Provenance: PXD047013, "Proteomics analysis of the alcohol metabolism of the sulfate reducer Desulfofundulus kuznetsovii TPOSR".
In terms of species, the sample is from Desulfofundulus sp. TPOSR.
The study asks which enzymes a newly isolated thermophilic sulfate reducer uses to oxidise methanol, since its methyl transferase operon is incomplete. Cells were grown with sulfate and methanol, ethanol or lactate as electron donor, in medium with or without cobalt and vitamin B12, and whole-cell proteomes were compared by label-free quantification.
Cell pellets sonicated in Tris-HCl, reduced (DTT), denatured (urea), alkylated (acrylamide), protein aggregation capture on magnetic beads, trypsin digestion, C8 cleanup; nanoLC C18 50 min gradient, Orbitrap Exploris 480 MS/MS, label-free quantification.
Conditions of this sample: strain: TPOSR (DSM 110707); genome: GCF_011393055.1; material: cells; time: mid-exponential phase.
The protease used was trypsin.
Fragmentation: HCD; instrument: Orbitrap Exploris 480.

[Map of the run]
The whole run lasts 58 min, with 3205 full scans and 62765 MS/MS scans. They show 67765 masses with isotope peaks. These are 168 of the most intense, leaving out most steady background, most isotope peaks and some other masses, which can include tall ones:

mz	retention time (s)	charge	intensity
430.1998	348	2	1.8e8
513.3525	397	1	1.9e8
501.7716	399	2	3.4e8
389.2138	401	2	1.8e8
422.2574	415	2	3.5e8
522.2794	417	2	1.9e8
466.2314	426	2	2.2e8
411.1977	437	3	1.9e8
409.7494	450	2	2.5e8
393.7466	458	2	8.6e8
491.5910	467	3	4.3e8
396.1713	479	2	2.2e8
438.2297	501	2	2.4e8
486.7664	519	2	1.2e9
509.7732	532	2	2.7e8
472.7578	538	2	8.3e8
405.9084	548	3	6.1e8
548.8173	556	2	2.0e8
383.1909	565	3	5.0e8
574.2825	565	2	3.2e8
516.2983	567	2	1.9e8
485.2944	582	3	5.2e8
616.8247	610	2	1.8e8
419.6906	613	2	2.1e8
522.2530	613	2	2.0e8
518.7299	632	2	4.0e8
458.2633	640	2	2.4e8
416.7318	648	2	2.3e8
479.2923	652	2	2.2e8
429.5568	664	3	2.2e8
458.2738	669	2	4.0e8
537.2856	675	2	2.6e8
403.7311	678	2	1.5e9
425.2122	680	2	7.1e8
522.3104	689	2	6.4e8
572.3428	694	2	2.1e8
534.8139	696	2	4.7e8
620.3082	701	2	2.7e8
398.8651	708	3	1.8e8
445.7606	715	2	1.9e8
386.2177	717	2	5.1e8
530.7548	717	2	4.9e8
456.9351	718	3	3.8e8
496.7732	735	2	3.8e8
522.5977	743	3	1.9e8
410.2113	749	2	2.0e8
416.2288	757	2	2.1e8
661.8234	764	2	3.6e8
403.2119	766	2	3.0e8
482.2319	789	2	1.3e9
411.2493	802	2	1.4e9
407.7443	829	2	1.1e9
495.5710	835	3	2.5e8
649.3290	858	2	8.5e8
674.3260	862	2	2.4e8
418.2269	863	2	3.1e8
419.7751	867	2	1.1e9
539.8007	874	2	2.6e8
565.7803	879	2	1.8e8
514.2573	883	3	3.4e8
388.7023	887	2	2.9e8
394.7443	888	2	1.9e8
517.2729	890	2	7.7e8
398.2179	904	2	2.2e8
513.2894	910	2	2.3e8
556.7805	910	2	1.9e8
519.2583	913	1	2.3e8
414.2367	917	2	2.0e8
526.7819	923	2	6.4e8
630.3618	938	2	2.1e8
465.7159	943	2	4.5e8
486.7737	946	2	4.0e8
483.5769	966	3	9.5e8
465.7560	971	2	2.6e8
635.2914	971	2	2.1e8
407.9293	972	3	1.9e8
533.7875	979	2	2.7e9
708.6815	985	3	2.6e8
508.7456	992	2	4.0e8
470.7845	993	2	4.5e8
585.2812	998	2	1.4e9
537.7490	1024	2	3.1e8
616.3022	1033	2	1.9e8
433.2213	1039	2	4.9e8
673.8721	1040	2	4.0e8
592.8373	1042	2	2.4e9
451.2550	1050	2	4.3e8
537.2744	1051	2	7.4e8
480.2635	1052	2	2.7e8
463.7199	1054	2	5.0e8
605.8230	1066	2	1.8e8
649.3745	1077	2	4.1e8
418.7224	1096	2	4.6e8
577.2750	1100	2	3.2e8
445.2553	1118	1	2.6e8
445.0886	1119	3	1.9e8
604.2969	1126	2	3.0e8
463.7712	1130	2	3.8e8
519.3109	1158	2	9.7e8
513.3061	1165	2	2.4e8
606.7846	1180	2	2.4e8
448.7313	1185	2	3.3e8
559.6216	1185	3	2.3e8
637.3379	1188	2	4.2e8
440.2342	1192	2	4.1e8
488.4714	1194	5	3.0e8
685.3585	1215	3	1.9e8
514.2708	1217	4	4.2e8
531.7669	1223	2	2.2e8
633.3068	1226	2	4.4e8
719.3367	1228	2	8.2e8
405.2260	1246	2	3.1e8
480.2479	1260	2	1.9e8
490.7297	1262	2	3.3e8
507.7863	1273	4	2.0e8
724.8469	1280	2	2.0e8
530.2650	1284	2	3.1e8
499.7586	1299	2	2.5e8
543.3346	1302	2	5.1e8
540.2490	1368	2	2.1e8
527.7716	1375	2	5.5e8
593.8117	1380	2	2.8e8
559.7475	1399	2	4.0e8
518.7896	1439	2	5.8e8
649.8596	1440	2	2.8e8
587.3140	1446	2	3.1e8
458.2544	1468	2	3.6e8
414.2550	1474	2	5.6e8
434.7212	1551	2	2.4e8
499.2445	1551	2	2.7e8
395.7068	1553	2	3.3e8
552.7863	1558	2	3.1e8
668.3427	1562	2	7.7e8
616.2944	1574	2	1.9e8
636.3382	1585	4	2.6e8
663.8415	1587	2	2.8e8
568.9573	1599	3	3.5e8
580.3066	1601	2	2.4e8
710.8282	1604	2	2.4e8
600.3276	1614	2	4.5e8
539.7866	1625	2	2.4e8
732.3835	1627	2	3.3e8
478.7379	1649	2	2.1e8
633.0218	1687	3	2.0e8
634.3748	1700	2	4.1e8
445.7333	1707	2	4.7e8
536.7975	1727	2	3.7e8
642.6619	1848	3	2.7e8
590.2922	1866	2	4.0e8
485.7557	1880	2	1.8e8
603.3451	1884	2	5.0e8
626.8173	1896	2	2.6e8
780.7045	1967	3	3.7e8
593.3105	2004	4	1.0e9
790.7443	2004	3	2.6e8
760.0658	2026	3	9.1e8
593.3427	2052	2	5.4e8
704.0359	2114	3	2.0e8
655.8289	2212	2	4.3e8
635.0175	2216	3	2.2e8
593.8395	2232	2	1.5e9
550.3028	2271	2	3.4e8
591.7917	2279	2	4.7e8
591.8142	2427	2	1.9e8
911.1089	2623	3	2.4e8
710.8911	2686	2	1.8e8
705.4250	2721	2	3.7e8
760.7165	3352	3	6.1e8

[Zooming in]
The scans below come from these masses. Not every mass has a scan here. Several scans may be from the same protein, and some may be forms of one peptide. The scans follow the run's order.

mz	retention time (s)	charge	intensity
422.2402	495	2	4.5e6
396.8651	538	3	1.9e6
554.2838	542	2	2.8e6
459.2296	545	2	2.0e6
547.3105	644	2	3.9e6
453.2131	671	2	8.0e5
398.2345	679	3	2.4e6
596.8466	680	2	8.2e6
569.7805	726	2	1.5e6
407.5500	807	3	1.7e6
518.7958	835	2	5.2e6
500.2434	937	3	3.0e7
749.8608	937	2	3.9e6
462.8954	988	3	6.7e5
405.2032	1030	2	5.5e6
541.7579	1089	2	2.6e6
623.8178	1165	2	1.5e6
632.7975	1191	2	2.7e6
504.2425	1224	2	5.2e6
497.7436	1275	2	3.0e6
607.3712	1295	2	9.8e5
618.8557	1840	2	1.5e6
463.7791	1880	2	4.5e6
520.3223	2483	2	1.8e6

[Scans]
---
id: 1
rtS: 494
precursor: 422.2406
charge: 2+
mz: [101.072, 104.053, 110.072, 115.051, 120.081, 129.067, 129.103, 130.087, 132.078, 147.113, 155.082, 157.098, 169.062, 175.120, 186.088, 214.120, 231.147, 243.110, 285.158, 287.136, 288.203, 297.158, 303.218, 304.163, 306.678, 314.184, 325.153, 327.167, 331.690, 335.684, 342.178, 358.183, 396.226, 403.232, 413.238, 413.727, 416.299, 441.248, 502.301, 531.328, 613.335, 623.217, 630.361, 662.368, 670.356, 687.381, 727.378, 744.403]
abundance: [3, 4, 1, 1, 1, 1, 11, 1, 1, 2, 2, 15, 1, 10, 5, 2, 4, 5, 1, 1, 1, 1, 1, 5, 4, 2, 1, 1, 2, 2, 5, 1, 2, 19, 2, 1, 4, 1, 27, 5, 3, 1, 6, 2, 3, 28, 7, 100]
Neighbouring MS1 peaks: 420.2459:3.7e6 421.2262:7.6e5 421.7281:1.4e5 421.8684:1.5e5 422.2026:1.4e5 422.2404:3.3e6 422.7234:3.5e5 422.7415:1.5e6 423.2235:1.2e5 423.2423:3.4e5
Fragment assignments: {"175.120": "y1", "304.163": "y2", "403.232": "y3", "502.301": "y4", "630.361": "y5", "687.381": "y6", "744.403": "y7", "157.098": "b2", "214.120": "b3", "342.178": "b4", "441.248": "b5", "287.136": "y2-NH3", "613.335": "y5-NH3", "306.678": "y5-H2O++", "670.356": "y6-NH3", "335.684": "y6-NH3++", "727.378": "y7-NH3", "325.153": "b4-NH3", "129.103": "a2", "314.184": "a4", "413.238": "precursor-H2O++", "413.727": "precursor-NH3++", "115.051": "internal GG", "186.088": "internal GQ", "243.110": "internal GGQ", "285.158": "internal GQV", "101.072": "imm(Q)"}
Shortlist: {"VGGQVVER": "secure"}
Protein: NADH-quinone oxidoreductase subunit F (SAMN02745219_03254, A0A1M6LVU7, Desulfofundulus thermosubterraneus)

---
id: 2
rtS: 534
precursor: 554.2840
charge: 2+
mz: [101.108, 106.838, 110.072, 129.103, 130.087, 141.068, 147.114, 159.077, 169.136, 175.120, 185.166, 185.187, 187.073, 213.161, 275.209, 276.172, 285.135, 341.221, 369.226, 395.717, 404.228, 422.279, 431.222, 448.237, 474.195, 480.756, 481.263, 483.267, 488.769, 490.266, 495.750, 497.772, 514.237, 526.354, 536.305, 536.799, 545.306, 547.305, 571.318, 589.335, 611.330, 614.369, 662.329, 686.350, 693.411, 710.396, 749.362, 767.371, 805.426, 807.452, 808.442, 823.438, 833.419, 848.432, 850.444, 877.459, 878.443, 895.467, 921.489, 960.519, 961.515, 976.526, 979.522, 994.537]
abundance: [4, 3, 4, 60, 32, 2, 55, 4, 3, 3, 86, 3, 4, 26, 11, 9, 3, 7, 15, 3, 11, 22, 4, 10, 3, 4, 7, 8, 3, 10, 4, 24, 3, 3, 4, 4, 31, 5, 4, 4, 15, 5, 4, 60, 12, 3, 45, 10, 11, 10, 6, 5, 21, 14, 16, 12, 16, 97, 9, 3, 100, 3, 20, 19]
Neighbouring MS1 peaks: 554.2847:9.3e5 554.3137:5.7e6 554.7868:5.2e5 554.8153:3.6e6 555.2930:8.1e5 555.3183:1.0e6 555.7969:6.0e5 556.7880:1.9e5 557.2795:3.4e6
Fragment assignments: {"175.120": "y1", "369.226": "y3", "483.267": "y4", "611.330": "y5", "710.396": "y6", "807.452": "y7", "404.228": "y7++", "921.489": "y9", "187.073": "b2", "395.717": "y7-NH3++", "159.077": "a2"}
Shortlist: {"GEGGPVQNPPR": "probable"}
Protein: Radical SAM superfamily enzyme YgiQ, UPF0313 family (SAMN02745219_03348, A0A1M6M6W0, Desulfofundulus thermosubterraneus)

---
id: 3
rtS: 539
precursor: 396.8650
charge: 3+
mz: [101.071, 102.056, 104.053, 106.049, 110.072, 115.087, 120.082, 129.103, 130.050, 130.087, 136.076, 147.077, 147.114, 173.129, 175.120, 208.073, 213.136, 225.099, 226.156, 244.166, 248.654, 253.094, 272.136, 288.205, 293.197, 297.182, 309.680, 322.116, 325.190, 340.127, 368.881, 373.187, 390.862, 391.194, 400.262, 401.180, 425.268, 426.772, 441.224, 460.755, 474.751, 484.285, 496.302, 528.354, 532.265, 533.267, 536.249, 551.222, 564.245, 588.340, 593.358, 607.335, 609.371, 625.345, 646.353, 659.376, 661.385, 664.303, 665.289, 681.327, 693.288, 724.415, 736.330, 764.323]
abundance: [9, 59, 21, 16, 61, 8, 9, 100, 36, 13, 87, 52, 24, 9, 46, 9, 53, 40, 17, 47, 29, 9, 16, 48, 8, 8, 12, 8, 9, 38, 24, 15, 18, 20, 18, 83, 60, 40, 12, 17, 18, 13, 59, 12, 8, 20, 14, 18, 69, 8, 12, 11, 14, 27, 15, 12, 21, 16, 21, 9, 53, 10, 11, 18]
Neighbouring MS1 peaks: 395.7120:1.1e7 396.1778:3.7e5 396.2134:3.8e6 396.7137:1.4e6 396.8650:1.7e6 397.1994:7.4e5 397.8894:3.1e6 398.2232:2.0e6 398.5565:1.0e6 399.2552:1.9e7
Fragment assignments: {"175.120": "y1", "288.205": "y2", "425.268": "y3", "213.136": "y3++", "496.302": "y4", "248.654": "y4++", "625.345": "y5", "272.136": "b2", "401.180": "b3", "564.245": "b4", "693.288": "b5", "764.323": "b6", "607.335": "y5-H2O", "373.187": "a3", "536.249": "a4", "665.289": "a5", "736.330": "a6", "390.862": "precursor-H2O+++", "391.194": "precursor-NH3+++", "102.056": "imm(E)", "110.072": "imm(H)", "136.076": "imm(Y)"}
Shortlist: {"RDEYEAHIR": "secure"}
Protein: NADH-quinone oxidoreductase subunit F (SAMN02745219_03254, A0A1M6LVU7, Desulfofundulus thermosubterraneus)

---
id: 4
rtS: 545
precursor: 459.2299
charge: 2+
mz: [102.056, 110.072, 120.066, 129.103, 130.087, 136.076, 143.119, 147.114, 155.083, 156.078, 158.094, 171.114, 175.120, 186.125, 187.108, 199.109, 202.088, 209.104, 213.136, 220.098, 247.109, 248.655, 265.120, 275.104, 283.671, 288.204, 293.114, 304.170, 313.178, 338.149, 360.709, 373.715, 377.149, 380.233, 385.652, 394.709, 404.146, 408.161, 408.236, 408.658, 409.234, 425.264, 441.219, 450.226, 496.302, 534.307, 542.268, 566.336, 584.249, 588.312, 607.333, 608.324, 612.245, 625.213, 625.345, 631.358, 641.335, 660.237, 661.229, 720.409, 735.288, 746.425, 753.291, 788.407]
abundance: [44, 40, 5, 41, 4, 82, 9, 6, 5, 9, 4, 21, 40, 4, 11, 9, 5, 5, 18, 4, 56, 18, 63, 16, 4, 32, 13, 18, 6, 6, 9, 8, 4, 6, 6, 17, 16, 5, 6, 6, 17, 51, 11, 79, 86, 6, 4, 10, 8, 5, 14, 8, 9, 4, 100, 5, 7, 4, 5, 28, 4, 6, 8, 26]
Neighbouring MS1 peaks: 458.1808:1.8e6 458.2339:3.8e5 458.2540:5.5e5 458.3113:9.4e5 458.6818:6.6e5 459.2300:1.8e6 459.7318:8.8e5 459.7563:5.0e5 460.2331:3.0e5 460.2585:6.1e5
Compared with scan 3, the neutral mass is about 271.13 Da lighter. The peaks in common include scan 3's y1, y2, y3, y4, y4++ and y5. Shifted by that mass: that scan's b4 to 293.114 (b2 here).
Fragment assignments: {"175.120": "y1", "288.204": "y2", "425.264": "y3", "496.302": "y4", "248.655": "y4++", "625.345": "y5", "313.178": "y5++", "788.407": "y6", "394.709": "y6++", "293.114": "b2", "158.094": "y1-NH3", "408.236": "y3-NH3", "607.333": "y5-H2O", "608.324": "y5-NH3", "304.170": "y5-H2O++", "275.104": "b2-H2O", "404.146": "b3-H2O", "612.245": "b5-H2O", "102.056": "a1", "265.120": "a2", "450.226": "precursor-H2O++", "209.104": "internal AH", "338.149": "internal EAH", "110.072": "imm(H)", "136.076": "imm(Y)"}
Shortlist: {"EYEAHIR": "secure"}
Protein: NADH-quinone oxidoreductase subunit F (SAMN02745219_03254, A0A1M6LVU7, Desulfofundulus thermosubterraneus)

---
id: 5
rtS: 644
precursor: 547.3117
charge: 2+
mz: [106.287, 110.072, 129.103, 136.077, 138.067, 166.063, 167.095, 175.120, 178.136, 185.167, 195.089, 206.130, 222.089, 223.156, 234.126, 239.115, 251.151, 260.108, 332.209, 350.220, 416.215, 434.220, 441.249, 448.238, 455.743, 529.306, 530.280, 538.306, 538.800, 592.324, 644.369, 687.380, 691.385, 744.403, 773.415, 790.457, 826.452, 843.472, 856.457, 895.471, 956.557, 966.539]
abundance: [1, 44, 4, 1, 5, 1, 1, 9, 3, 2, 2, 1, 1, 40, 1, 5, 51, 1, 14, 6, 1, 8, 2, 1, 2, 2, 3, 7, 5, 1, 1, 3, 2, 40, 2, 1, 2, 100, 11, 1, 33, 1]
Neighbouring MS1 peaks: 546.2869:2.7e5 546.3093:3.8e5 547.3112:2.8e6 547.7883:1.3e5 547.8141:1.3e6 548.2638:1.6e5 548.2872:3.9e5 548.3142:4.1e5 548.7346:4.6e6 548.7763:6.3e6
Relative to scan 1, the neutral mass is about 250.14 Da heavier. Shared peaks include that scan's y1, y6 and y7. Moved by the same mass: scan 1's b4 to 592.324 (b6 here), b5 to 691.385 (b7 here).
Fragment assignments: {"175.120": "y1", "687.380": "y6", "744.403": "y7", "843.472": "y8", "956.557": "y9", "251.151": "b2", "350.220": "b3", "592.324": "b6", "691.385": "b7", "790.457": "b8", "826.452": "y8-NH3", "332.209": "b3-H2O", "223.156": "a2", "538.306": "precursor-H2O++", "538.800": "precursor-NH3++", "110.072": "imm(H)"}
Shortlist: {"HLVGGQVVER": "secure"}
Protein: NADH-quinone oxidoreductase subunit F (SAMN02745219_03254, A0A1M6LVU7, Desulfofundulus thermosubterraneus)

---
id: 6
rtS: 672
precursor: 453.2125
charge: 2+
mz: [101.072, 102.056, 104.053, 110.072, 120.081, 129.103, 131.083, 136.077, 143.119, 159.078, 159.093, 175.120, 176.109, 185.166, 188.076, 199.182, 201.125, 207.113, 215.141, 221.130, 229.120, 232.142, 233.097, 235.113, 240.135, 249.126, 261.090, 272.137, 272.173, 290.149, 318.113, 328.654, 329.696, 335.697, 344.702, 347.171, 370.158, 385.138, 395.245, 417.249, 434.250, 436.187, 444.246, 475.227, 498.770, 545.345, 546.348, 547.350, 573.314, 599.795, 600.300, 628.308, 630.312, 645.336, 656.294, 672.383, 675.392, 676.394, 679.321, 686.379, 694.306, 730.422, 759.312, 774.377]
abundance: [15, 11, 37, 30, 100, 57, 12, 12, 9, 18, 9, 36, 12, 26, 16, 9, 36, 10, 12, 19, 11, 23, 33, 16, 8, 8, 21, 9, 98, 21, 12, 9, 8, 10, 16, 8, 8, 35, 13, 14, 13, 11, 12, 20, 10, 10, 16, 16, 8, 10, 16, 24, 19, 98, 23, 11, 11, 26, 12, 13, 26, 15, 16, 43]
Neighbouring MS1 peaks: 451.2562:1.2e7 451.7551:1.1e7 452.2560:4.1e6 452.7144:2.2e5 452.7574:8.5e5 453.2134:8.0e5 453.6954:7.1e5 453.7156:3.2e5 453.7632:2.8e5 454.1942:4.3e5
Fragment assignments: {"175.120": "y1", "232.142": "y2", "347.171": "y3", "475.227": "y4", "645.336": "y6", "774.377": "y7", "261.090": "b2", "318.113": "b3", "628.308": "y6-NH3", "233.097": "a2", "101.072": "imm(Q)", "102.056": "imm(E)", "104.053": "imm(M)"}
Shortlist: {"MEGIQDGR": "secure"}
Protein: Acetyltransferase (SAMN02745219_00380, A0A1M6BBU5, Desulfofundulus thermosubterraneus)

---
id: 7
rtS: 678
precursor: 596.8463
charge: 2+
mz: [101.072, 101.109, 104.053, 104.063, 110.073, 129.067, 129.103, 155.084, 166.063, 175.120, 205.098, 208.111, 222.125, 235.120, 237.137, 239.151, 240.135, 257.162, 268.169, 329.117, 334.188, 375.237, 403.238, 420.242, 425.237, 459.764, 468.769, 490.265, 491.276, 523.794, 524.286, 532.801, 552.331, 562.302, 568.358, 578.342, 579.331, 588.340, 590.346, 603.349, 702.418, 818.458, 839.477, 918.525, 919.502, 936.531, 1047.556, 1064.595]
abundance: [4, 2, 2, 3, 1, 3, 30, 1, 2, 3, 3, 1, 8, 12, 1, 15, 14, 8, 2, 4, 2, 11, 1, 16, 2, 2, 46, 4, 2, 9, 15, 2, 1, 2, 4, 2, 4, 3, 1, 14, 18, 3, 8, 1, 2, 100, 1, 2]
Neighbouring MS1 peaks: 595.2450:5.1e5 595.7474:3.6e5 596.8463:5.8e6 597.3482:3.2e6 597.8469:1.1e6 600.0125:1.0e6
Fragment assignments: {"175.120": "y1", "375.237": "y3", "490.265": "y4", "603.349": "y5", "702.418": "y6", "839.477": "y7", "420.242": "y7++", "936.531": "y8", "468.769": "y8++", "1064.595": "y9", "532.801": "y9++", "257.162": "b2", "491.276": "b4", "590.346": "b5", "818.458": "b7", "918.525": "y8-H2O", "919.502": "y8-NH3", "459.764": "y8-H2O++", "1047.556": "y9-NH3", "523.794": "y9-H2O++", "524.286": "y9-NH3++", "239.151": "b2-H2O", "240.135": "b2-NH3", "101.109": "a1", "235.120": "internal PH", "237.137": "internal HV", "334.188": "internal PHV", "562.302": "internal PHVID", "101.072": "imm(Q)", "110.073": "imm(H)"}
Shortlist: {"KQPHVIDISR": "secure"}
Protein: NADH-quinone oxidoreductase subunit F (SAMN02745219_03254, A0A1M6LVU7, Desulfofundulus thermosubterraneus)

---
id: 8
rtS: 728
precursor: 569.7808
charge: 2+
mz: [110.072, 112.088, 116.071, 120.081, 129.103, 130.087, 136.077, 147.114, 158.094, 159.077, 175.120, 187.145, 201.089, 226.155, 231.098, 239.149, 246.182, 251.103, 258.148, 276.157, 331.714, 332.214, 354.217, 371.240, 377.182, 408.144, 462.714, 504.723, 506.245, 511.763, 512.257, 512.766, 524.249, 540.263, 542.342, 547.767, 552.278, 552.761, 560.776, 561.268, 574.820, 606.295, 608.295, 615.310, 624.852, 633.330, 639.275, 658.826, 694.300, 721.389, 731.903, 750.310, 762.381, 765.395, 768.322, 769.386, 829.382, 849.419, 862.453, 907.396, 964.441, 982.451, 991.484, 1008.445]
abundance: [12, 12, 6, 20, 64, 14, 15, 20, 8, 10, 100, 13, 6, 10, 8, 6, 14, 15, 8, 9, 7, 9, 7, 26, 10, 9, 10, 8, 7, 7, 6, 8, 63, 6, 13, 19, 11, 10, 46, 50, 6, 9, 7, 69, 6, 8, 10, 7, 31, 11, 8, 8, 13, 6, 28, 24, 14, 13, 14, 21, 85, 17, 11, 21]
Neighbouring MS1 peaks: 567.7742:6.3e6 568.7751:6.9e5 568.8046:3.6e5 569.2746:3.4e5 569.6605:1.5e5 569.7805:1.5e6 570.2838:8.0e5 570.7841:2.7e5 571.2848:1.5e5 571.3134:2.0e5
Fragment assignments: {"175.120": "y1", "377.182": "y3", "524.249": "y4", "639.275": "y5", "768.322": "y6", "462.714": "y7++", "371.240": "b3", "615.310": "b5", "762.381": "b6", "849.419": "b7", "964.441": "b8", "158.094": "y1-NH3", "506.245": "y4-H2O", "750.310": "y6-H2O", "907.396": "y7-NH3", "1008.445": "y8-NH3", "504.723": "y8-NH3++", "354.217": "b3-NH3", "187.145": "a2", "560.776": "precursor-H2O++", "561.268": "precursor-NH3++", "112.088": "imm(R-NH3)", "120.081": "imm(F)"}
Shortlist: {"LTREDFSDR": "secure"}
Protein: Glutamate 5-kinase (proB, A0A1M6FHX1, Desulfofundulus thermosubterraneus)

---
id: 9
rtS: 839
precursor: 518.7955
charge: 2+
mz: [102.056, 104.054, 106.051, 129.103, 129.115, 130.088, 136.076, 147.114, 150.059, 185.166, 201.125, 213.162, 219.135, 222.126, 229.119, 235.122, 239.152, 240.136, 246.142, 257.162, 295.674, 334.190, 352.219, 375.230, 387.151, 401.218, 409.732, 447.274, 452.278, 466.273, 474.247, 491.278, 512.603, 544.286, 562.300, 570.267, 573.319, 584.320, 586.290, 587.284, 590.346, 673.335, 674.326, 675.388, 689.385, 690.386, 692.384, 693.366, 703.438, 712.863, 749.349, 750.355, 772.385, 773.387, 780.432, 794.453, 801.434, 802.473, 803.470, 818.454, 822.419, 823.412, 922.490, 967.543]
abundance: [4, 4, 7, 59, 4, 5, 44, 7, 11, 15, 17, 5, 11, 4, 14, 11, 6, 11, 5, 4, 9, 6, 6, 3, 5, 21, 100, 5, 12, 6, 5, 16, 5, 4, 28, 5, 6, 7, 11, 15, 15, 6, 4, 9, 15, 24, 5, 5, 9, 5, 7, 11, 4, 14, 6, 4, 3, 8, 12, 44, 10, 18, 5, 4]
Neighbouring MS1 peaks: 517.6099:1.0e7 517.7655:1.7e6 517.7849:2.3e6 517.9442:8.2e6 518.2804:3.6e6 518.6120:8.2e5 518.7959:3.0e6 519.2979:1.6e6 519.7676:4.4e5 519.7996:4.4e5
Compared with scan 7, the neutral mass is about 156.10 Da lighter. Recurring here: scan 7's b2, b4, b5 and b7. Shifted by that mass: scan 7's y3 to 219.135 (y2 here), y8 to 780.432 (y7 here).
Fragment assignments: {"106.051": "y1", "219.135": "y2", "780.432": "y7", "257.162": "b2", "491.278": "b4", "246.142": "b4++", "590.346": "b5", "295.674": "b5++", "703.438": "b6", "352.219": "b6++", "818.454": "b7", "409.732": "b7++", "466.273": "b8++", "201.125": "y2-H2O", "239.152": "b2-H2O", "240.136": "b2-NH3", "474.247": "b4-NH3", "573.319": "b5-NH3", "801.434": "b7-NH3", "401.218": "b7-NH3++", "185.166": "internal VI-CO", "213.162": "internal VI", "229.119": "internal ID", "235.122": "internal PH", "334.190": "internal PHV", "447.274": "internal PHVI", "562.300": "internal PHVID", "675.388": "internal PHVIDI"}
Shortlist: {"KQPHVIDIS": "secure"}
Protein: NADH-quinone oxidoreductase subunit F (SAMN02745219_03254, A0A1M6LVU7, Desulfofundulus thermosubterraneus)

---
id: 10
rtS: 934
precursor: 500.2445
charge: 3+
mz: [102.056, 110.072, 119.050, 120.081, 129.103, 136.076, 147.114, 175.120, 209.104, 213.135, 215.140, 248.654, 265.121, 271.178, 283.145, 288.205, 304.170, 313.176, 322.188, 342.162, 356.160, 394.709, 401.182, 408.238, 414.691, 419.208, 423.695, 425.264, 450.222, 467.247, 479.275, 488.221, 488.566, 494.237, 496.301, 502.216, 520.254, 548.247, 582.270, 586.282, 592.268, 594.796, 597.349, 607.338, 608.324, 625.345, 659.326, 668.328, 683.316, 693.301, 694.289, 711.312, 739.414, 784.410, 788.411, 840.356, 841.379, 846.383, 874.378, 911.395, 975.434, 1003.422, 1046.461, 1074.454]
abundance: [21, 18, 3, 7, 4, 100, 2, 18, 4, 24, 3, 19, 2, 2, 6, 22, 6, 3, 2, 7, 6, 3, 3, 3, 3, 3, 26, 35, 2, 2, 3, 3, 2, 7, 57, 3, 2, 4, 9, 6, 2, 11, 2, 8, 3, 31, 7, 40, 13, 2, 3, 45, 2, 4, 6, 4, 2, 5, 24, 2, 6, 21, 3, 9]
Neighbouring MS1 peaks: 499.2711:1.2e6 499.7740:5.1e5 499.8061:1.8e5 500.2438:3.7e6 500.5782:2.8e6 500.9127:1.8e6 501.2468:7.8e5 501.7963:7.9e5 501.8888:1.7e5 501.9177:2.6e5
Against scan 3, this peptide measures about 310.14 Da heavier. The peaks in common include that scan's y1, y2, y3, y3++, y4, y4++ and y5. Moved by the same mass: scan 3's b2 to 582.270 (b4 here), b3 to 711.312 (b5 here), b4 to 874.378 (b6 here), b5 to 1003.422 (b7 here), b6 to 1074.454 (b8 here).
Fragment assignments: {"175.120": "y1", "288.205": "y2", "425.264": "y3", "213.135": "y3++", "496.301": "y4", "248.654": "y4++", "625.345": "y5", "313.176": "y5++", "788.411": "y6", "394.709": "y6++", "594.796": "y9++", "668.328": "y10++", "467.247": "b3", "582.270": "b4", "711.312": "b5", "356.160": "b5++", "874.378": "b6", "1003.422": "b7", "502.216": "b7++", "1074.454": "b8", "271.178": "y2-NH3", "408.238": "y3-NH3", "479.275": "y4-NH3", "607.338": "y5-H2O", "608.324": "y5-NH3", "304.170": "y5-H2O++", "586.282": "y9-NH3++", "659.326": "y10-H2O++", "693.301": "b5-H2O", "694.289": "b5-NH3", "283.145": "a2", "683.316": "a5", "846.383": "a6", "1046.461": "a8", "494.237": "precursor-H2O+++", "209.104": "internal AH", "322.188": "internal AHI", "401.182": "internal RDE", "419.208": "internal FRD", "548.247": "internal FRDE", "102.056": "imm(E)", "110.072": "imm(H)", "120.081": "imm(F)", "136.076": "imm(Y)"}
Shortlist: {"YFRDEYEAHIR": "secure"}
Protein: NADH-quinone oxidoreductase subunit F (SAMN02745219_03254, A0A1M6LVU7, Desulfofundulus thermosubterraneus)

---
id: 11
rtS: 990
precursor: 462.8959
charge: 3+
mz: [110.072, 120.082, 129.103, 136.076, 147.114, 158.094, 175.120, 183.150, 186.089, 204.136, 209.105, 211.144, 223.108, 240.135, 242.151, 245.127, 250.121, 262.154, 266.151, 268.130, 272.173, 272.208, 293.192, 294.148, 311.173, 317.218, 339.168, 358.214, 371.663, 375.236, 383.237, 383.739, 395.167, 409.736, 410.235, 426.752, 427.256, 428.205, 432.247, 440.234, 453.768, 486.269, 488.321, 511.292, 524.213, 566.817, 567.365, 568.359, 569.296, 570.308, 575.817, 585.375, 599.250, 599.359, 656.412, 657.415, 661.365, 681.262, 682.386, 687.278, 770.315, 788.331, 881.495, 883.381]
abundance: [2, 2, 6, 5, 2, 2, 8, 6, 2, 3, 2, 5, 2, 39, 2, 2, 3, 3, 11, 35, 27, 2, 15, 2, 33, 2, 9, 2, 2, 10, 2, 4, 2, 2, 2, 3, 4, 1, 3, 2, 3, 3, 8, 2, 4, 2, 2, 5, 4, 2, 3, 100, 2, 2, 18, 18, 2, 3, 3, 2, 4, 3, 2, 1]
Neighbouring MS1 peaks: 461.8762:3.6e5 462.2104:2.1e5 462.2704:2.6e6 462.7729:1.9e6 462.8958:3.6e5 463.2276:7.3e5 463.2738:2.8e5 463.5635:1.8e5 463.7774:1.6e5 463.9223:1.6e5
Fragment assignments: {"175.120": "y1", "272.173": "y2", "486.269": "y4", "599.359": "y5", "209.105": "b2", "395.167": "b4", "524.213": "b5", "687.278": "b6", "788.331": "b7", "158.094": "y1-NH3", "682.386": "y6-H2O", "770.315": "b7-H2O", "110.072": "imm(H)", "136.076": "imm(Y)"}
Shortlist: {"AHEGEYTIVDPR": "secure"}
Protein: Radical SAM superfamily enzyme YgiQ, UPF0313 family (SAMN02745219_03348, A0A1M6M6W0, Desulfofundulus thermosubterraneus)

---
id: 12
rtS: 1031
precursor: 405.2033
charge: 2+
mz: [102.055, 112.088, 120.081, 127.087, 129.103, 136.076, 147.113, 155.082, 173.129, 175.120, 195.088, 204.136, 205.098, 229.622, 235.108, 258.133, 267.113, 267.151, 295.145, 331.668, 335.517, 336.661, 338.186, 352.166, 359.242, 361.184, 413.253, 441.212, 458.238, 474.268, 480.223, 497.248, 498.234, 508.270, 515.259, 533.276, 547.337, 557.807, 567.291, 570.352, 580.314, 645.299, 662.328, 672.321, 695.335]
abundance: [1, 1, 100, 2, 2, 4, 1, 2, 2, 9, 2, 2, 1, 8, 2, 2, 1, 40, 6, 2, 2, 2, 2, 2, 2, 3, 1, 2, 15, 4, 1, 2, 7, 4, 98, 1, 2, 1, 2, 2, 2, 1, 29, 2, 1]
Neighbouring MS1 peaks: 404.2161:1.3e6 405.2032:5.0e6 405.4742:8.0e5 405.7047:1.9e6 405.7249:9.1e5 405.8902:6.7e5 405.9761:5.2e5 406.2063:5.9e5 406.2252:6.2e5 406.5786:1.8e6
Fragment assignments: {"175.120": "y1", "361.184": "y3", "458.238": "y4", "229.622": "y4++", "515.259": "y5", "258.133": "y5++", "662.328": "y6", "331.668": "y6++", "295.145": "b2", "352.166": "b3", "441.212": "y4-NH3", "497.248": "y5-H2O", "498.234": "y5-NH3", "645.299": "y6-NH3", "267.151": "a2", "127.087": "internal GP-CO", "155.082": "internal GP", "205.098": "internal FG", "102.055": "imm(E)", "112.088": "imm(R-NH3)", "120.081": "imm(F)"}
Shortlist: {"FFGPGER": "secure"}
Protein: Radical SAM superfamily enzyme YgiQ, UPF0313 family (SAMN02745219_03348, A0A1M6M6W0, Desulfofundulus thermosubterraneus)

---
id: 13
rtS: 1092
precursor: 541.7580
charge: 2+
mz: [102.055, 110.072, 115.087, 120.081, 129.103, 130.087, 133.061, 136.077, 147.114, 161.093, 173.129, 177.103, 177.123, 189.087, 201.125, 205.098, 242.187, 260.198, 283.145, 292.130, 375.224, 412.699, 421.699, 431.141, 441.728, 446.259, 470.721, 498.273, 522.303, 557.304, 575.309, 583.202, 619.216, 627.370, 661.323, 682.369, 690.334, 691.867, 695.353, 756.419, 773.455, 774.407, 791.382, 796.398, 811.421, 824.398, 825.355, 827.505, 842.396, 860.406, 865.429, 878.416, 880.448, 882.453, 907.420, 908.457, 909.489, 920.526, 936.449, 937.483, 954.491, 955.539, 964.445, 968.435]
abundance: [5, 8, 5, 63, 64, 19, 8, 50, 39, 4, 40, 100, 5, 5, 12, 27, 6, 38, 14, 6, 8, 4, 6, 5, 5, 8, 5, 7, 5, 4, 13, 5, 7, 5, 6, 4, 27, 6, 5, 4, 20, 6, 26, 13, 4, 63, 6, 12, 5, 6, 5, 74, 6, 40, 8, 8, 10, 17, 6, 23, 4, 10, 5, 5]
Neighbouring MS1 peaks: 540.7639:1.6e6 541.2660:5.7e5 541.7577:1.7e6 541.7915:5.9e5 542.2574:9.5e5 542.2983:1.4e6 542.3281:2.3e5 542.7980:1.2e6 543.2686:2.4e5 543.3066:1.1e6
Fragment assignments: {"147.114": "y1", "260.198": "y2", "375.224": "y3", "446.259": "y4", "575.309": "y5", "690.334": "y6", "791.382": "y7", "878.416": "y8", "205.098": "b2", "292.130": "b3", "129.103": "y1-H2O", "130.087": "y1-NH3", "242.187": "y2-H2O", "860.406": "y8-H2O", "177.103": "a2", "161.093": "internal ST-CO", "189.087": "internal ST", "431.141": "internal DEAD", "102.055": "imm(E)", "120.081": "imm(F)"}
Shortlist: {"GFSTDEADLK": "secure"}
Protein: Uncharacterized protein (SAMN02745219_01085, A0A1M6E0V1, Desulfofundulus thermosubterraneus)

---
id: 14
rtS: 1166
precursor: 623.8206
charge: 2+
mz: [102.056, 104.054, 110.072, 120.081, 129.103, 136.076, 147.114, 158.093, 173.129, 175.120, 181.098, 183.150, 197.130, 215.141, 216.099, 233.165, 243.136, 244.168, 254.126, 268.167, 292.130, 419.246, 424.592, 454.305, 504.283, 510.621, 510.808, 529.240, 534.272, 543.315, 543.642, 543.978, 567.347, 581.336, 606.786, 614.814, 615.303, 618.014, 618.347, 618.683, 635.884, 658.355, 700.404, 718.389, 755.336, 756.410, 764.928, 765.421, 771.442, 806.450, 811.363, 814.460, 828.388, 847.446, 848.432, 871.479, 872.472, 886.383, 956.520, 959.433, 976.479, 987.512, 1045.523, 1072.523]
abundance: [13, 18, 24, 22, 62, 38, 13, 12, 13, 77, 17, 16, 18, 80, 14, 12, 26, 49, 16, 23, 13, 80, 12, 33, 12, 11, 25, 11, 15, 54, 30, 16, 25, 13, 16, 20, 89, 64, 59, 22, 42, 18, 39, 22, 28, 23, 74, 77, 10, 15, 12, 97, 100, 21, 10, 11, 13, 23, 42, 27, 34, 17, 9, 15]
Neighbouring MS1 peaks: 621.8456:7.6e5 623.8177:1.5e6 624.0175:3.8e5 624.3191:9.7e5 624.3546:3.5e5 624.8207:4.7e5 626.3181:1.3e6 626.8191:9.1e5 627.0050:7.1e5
Fragment assignments: {"175.120": "y1", "419.246": "y3", "534.272": "y4", "718.389": "y6", "847.446": "y7", "976.479": "y8", "529.240": "b4", "828.388": "b7", "959.433": "b8", "1072.523": "b9", "158.093": "y1-NH3", "254.126": "b2-NH3", "292.130": "b5-NH3++", "811.363": "b7-NH3", "614.814": "precursor-H2O++", "615.303": "precursor-NH3++", "102.056": "imm(E)", "104.054": "imm(M)"}
Shortlist: {"NREEALDMIR": "secure"}
Protein: Acetyltransferase (SAMN02745219_00380, A0A1M6BBU5, Desulfofundulus thermosubterraneus)

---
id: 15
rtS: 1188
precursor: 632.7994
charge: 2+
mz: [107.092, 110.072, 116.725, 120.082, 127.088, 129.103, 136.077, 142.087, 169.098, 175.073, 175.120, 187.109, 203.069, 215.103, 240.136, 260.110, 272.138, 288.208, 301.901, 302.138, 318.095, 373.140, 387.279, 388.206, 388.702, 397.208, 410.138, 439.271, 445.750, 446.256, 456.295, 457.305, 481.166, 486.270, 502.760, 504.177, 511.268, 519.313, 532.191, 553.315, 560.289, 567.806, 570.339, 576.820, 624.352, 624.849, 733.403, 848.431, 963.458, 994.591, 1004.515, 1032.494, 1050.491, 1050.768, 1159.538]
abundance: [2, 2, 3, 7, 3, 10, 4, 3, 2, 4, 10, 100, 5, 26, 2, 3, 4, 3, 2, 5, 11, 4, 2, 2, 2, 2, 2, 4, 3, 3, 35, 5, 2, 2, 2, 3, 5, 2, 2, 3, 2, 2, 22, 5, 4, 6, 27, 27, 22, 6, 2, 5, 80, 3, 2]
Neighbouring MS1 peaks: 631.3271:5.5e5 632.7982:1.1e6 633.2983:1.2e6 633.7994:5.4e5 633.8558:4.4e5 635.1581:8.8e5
Fragment assignments: {"175.120": "y1", "288.208": "y2", "456.295": "y4", "570.339": "y5", "733.403": "y6", "848.431": "y7", "963.458": "y8", "1050.491": "y9", "215.103": "b2", "302.138": "b3", "532.191": "b5", "439.271": "y4-NH3", "553.315": "y5-NH3", "187.109": "a2", "169.098": "internal PA", "175.073": "internal SD-CO", "203.069": "internal SD", "318.095": "internal SDD", "136.077": "imm(Y)"}
Shortlist: {"DVSDDYNPAIR": "secure"}
Protein: Uncharacterized protein (SAMN02745219_01085, A0A1M6E0V1, Desulfofundulus thermosubterraneus)

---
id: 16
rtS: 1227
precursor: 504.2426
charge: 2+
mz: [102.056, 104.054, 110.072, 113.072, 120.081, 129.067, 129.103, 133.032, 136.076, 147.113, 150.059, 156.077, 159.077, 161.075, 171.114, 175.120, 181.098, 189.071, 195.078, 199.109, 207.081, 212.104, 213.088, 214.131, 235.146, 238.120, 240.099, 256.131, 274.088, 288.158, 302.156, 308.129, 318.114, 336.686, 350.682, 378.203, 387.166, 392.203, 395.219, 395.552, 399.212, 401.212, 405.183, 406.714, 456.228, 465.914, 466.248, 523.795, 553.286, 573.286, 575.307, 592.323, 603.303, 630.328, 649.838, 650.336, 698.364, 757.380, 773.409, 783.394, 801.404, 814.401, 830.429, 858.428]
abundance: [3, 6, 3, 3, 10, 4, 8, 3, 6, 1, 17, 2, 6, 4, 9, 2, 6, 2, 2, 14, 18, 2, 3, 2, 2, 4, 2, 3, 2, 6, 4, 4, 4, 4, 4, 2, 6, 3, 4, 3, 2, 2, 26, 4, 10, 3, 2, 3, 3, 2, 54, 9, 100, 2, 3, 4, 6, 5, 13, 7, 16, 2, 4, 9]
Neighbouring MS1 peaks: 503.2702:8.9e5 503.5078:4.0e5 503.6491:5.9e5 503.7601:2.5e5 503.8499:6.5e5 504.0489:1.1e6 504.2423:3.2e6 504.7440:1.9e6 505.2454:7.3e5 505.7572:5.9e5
Fragment assignments: {"150.059": "y1", "207.081": "y2", "308.129": "y3", "405.183": "y4", "214.131": "b2", "399.212": "b5", "603.303": "b7", "302.156": "b7++", "350.682": "b8++", "801.404": "b9", "858.428": "b10", "189.071": "y2-H2O", "783.394": "b9-H2O", "392.203": "b9-H2O++", "575.307": "a7", "773.409": "a9", "830.429": "a10", "129.067": "internal GA", "159.077": "internal TG", "171.114": "internal PT-CO", "181.098": "internal PT-H2O", "199.109": "internal PT", "238.120": "internal PTG-H2O", "256.131": "internal PTG", "104.054": "imm(M)", "120.081": "imm(F)"}
Shortlist: {"GRGGAGFPTGM": "secure"}
Protein: NADH-quinone oxidoreductase subunit F (SAMN02745219_03254, A0A1M6LVU7, Desulfofundulus thermosubterraneus)

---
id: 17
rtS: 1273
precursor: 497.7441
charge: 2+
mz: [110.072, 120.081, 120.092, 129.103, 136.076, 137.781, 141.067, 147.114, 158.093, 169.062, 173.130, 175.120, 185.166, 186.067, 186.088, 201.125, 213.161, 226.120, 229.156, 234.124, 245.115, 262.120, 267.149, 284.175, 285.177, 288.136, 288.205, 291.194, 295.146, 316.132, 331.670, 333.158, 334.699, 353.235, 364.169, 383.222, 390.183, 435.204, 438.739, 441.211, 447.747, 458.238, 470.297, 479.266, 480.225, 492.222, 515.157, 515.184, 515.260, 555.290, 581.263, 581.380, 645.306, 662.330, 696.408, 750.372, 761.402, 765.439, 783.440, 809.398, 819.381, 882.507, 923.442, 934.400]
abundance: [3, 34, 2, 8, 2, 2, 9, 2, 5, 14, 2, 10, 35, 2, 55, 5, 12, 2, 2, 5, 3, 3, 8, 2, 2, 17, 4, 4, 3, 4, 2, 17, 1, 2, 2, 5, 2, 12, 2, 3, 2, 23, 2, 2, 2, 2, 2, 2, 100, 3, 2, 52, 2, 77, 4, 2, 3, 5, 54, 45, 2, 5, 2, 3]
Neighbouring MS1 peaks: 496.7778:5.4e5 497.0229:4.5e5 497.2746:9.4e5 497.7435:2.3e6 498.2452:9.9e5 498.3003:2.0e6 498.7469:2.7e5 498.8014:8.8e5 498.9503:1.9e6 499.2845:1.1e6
Against scan 12, the neutral mass is about 185.08 Da heavier. Recurring here: scan 12's y1, y4, y5, y6 and y6++. Shifted by that mass: scan 12's b2 to 480.225 (b4 here).
Fragment assignments: {"175.120": "y1", "458.238": "y4", "515.260": "y5", "662.330": "y6", "331.670": "y6++", "809.398": "y7", "923.442": "y8", "186.088": "b2", "333.158": "b3", "480.225": "b4", "441.211": "y4-NH3", "645.306": "y6-NH3", "169.062": "b2-NH3", "316.132": "b3-NH3", "158.093": "a2", "234.124": "internal NF-CO", "262.120": "internal NF", "267.149": "internal FF-CO", "295.146": "internal FF", "120.081": "imm(F)"}
Shortlist: {"ANFFGPGER": "secure"}
Protein: Radical SAM superfamily enzyme YgiQ, UPF0313 family (SAMN02745219_03348, A0A1M6M6W0, Desulfofundulus thermosubterraneus)

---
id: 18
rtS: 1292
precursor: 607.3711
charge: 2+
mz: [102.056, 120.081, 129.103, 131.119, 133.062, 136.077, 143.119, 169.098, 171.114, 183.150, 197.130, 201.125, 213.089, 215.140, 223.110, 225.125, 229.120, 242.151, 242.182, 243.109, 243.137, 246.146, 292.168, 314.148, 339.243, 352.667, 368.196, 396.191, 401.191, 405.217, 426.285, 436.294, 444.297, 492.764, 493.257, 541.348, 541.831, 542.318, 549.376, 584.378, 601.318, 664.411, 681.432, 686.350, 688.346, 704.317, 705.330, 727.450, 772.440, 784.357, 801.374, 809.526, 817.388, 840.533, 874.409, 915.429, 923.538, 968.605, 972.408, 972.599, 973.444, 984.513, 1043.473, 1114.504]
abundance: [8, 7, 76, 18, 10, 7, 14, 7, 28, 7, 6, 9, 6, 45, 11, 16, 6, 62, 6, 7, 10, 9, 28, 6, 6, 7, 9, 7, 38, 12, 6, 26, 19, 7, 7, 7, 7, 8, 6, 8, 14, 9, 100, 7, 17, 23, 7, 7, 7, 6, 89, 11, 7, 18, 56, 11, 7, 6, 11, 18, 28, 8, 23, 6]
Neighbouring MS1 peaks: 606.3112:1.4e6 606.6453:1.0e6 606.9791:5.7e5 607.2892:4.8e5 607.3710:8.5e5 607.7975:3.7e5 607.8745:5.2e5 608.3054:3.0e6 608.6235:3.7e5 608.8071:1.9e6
Fragment assignments: {"133.062": "y1", "246.146": "y2", "584.378": "y5", "681.432": "y6", "809.526": "y7", "972.599": "y8", "242.151": "b2", "405.217": "b3", "968.605": "b8", "541.348": "b9++", "229.120": "y2-NH3", "664.411": "y6-NH3", "542.318": "y9-NH3++", "225.125": "b2-NH3", "339.243": "internal PIK", "436.294": "internal KPPI", "136.077": "imm(Y)"}
Shortlist: {"LQYKPPIKLN": "secure"}
Protein: Uncharacterized protein (SAMN02745219_01085, A0A1M6E0V1, Desulfofundulus thermosubterraneus)

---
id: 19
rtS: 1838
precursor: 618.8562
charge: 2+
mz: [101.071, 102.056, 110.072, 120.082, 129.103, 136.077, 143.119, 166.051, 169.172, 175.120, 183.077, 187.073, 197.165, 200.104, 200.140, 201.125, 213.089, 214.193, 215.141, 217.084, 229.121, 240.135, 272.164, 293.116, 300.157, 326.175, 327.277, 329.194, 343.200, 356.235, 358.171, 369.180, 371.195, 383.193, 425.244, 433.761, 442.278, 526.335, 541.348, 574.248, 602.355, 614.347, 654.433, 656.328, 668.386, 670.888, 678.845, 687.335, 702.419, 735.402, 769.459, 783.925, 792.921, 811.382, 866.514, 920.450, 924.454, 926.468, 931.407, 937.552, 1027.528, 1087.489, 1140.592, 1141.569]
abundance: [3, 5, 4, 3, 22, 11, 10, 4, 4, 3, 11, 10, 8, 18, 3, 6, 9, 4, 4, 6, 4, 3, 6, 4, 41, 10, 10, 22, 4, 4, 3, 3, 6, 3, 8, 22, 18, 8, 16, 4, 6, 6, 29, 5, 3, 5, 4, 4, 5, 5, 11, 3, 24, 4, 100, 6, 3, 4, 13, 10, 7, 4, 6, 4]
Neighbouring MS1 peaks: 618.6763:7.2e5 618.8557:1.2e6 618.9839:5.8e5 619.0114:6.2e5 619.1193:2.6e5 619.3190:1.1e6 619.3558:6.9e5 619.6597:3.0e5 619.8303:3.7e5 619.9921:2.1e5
Fragment assignments: {"175.120": "y1", "329.194": "y3", "442.278": "y4", "541.348": "y5", "654.433": "y6", "769.459": "y7", "866.514": "y8", "433.761": "y8++", "937.552": "y9", "187.073": "b2", "300.157": "b3", "371.195": "b4", "425.244": "y8-NH3++", "272.164": "a3", "343.200": "a4", "201.125": "internal DL-CO", "213.089": "internal PD", "229.121": "internal DL", "326.175": "internal PDL"}
Shortlist: {"ADLAPDLVIPGR": "secure"}
Protein: 2-amino-4-hydroxy-6-hydroxymethyldihydropteridine diphosphokinase (SAMN02745219_01054, A0A1M6DYJ8, Desulfofundulus thermosubterraneus)

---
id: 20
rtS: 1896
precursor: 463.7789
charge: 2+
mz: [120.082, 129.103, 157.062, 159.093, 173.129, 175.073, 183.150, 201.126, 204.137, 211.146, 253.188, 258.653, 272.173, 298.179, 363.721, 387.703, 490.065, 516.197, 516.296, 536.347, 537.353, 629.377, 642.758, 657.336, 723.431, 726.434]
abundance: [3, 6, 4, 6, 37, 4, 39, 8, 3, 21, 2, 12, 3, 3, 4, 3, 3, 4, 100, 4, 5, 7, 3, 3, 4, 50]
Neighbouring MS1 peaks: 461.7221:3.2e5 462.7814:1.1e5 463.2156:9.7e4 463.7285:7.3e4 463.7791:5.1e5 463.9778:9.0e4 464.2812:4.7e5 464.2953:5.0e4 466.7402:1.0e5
Fragment assignments: {"272.173": "y2", "516.296": "y4", "258.653": "y4++", "629.377": "y5", "726.434": "y6", "363.721": "y6++", "201.126": "b2", "298.179": "b3", "173.129": "a2", "183.150": "internal LP-CO", "211.146": "internal LP", "120.082": "imm(F)"}
Shortlist: {"SLPLPFPR": "probable"}
Protein: Uncharacterized protein (SAMN02745219_01085, A0A1M6E0V1, Desulfofundulus thermosubterraneus)

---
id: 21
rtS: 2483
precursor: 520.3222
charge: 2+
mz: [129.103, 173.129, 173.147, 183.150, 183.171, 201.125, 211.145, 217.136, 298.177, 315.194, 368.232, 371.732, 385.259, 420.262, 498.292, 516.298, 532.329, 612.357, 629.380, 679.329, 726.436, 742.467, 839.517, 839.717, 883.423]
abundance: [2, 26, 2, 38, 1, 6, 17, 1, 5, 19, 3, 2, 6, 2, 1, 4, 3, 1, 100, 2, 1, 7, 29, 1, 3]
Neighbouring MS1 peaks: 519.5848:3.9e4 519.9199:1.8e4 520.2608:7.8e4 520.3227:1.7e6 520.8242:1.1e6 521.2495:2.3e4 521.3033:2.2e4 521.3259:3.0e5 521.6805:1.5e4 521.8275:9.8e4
Relative to scan 20, the neutral mass is about 113.09 Da heavier. The peaks in common include scan 20's b2 and b3. Shifted by that mass, divided by the ion's charge: that scan's y2 to 385.259 (y3 here), y4 to 629.380 (y5 here), y4++ to 315.194 (y5++ here), y5 to 742.467 (y6 here), y6 to 839.517 (y7 here).
Fragment assignments: {"385.259": "y3", "532.329": "y4", "629.380": "y5", "315.194": "y5++", "742.467": "y6", "371.732": "y6++", "839.517": "y7", "420.262": "y7++", "201.125": "b2", "298.177": "b3", "368.232": "y3-NH3", "612.357": "y5-NH3", "173.129": "a2", "183.150": "internal LP-CO", "211.145": "internal LP"}
Shortlist: {"SLPLPFPRL": "secure"}
Protein: Uncharacterized protein (SAMN02745219_01085, A0A1M6E0V1, Desulfofundulus thermosubterraneus)

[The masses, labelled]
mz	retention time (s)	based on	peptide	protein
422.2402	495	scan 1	VGGQVVER	NADH-quinone oxidoreductase subunit F (A0A1M6LVU7)
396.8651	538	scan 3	RDEYEAHIR	NADH-quinone oxidoreductase subunit F (A0A1M6LVU7)
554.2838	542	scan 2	GEGGPVQNPPR	Radical SAM superfamily enzyme YgiQ, UPF0313 family (A0A1M6M6W0)
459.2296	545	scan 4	EYEAHIR	NADH-quinone oxidoreductase subunit F (A0A1M6LVU7)
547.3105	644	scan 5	HLVGGQVVER	NADH-quinone oxidoreductase subunit F (A0A1M6LVU7)
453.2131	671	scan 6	MEGIQDGR	Acetyltransferase (A0A1M6BBU5)
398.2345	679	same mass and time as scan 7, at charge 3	KQPHVIDISR	NADH-quinone oxidoreductase subunit F (A0A1M6LVU7)
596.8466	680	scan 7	KQPHVIDISR	NADH-quinone oxidoreductase subunit F (A0A1M6LVU7)
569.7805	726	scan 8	LTREDFSDR	proB
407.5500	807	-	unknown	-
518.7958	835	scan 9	KQPHVIDIS	NADH-quinone oxidoreductase subunit F (A0A1M6LVU7)
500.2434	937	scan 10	YFRDEYEAHIR	NADH-quinone oxidoreductase subunit F (A0A1M6LVU7)
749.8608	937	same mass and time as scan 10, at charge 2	YFRDEYEAHIR	NADH-quinone oxidoreductase subunit F (A0A1M6LVU7)
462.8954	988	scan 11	AHEGEYTIVDPR	Radical SAM superfamily enzyme YgiQ, UPF0313 family (A0A1M6M6W0)
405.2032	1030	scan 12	FFGPGER	Radical SAM superfamily enzyme YgiQ, UPF0313 family (A0A1M6M6W0)
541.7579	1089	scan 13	GFSTDEADLK	Uncharacterized protein (A0A1M6E0V1)
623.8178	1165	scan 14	NREEALDMIR	Acetyltransferase (A0A1M6BBU5)
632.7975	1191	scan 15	DVSDDYNPAIR	Uncharacterized protein (A0A1M6E0V1)
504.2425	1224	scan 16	GRGGAGFPTGM	NADH-quinone oxidoreductase subunit F (A0A1M6LVU7)
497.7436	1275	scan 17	ANFFGPGER	Radical SAM superfamily enzyme YgiQ, UPF0313 family (A0A1M6M6W0)
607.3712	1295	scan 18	LQYKPPIKLN	Uncharacterized protein (A0A1M6E0V1)
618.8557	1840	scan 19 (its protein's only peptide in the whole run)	ADLAPDLVIPGR	2-amino-4-hydroxy-6-hydroxymethyldihydropteridine diphosphokinase (A0A1M6DYJ8) (rests on one peptide)
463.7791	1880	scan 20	SLPLPFPR	Uncharacterized protein (A0A1M6E0V1)
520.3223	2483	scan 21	SLPLPFPRL	Uncharacterized protein (A0A1M6E0V1)

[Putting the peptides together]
- Scans 1, 3, 4, 5, 7, 9, 10 and 16: 8 peptides of NADH-quinone oxidoreductase subunit F (SAMN02745219_03254, A0A1M6LVU7, Desulfofundulus thermosubterraneus). These scans cover residues 135-144, 219-229, 570-580 and 622-631 of its 650 residues.
- Scans 2, 11, 12 and 17: 4 peptides of Radical SAM superfamily enzyme YgiQ, UPF0313 family (SAMN02745219_03348, A0A1M6M6W0, Desulfofundulus thermosubterraneus). These scans cover residues 160-170, 253-261 and 413-424 of its 533 residues.
- Scans 6 and 14: 2 peptides of Acetyltransferase (SAMN02745219_00380, A0A1M6BBU5, Desulfofundulus thermosubterraneus). These scans cover residues 231-238 and 649-658 of its 722 residues.
- Scans 13, 15, 18, 20 and 21: 5 peptides of Uncharacterized protein (SAMN02745219_01085, A0A1M6E0V1, Desulfofundulus thermosubterraneus). These scans cover residues 2-21, 77-86 and 231-240 of its 538 residues.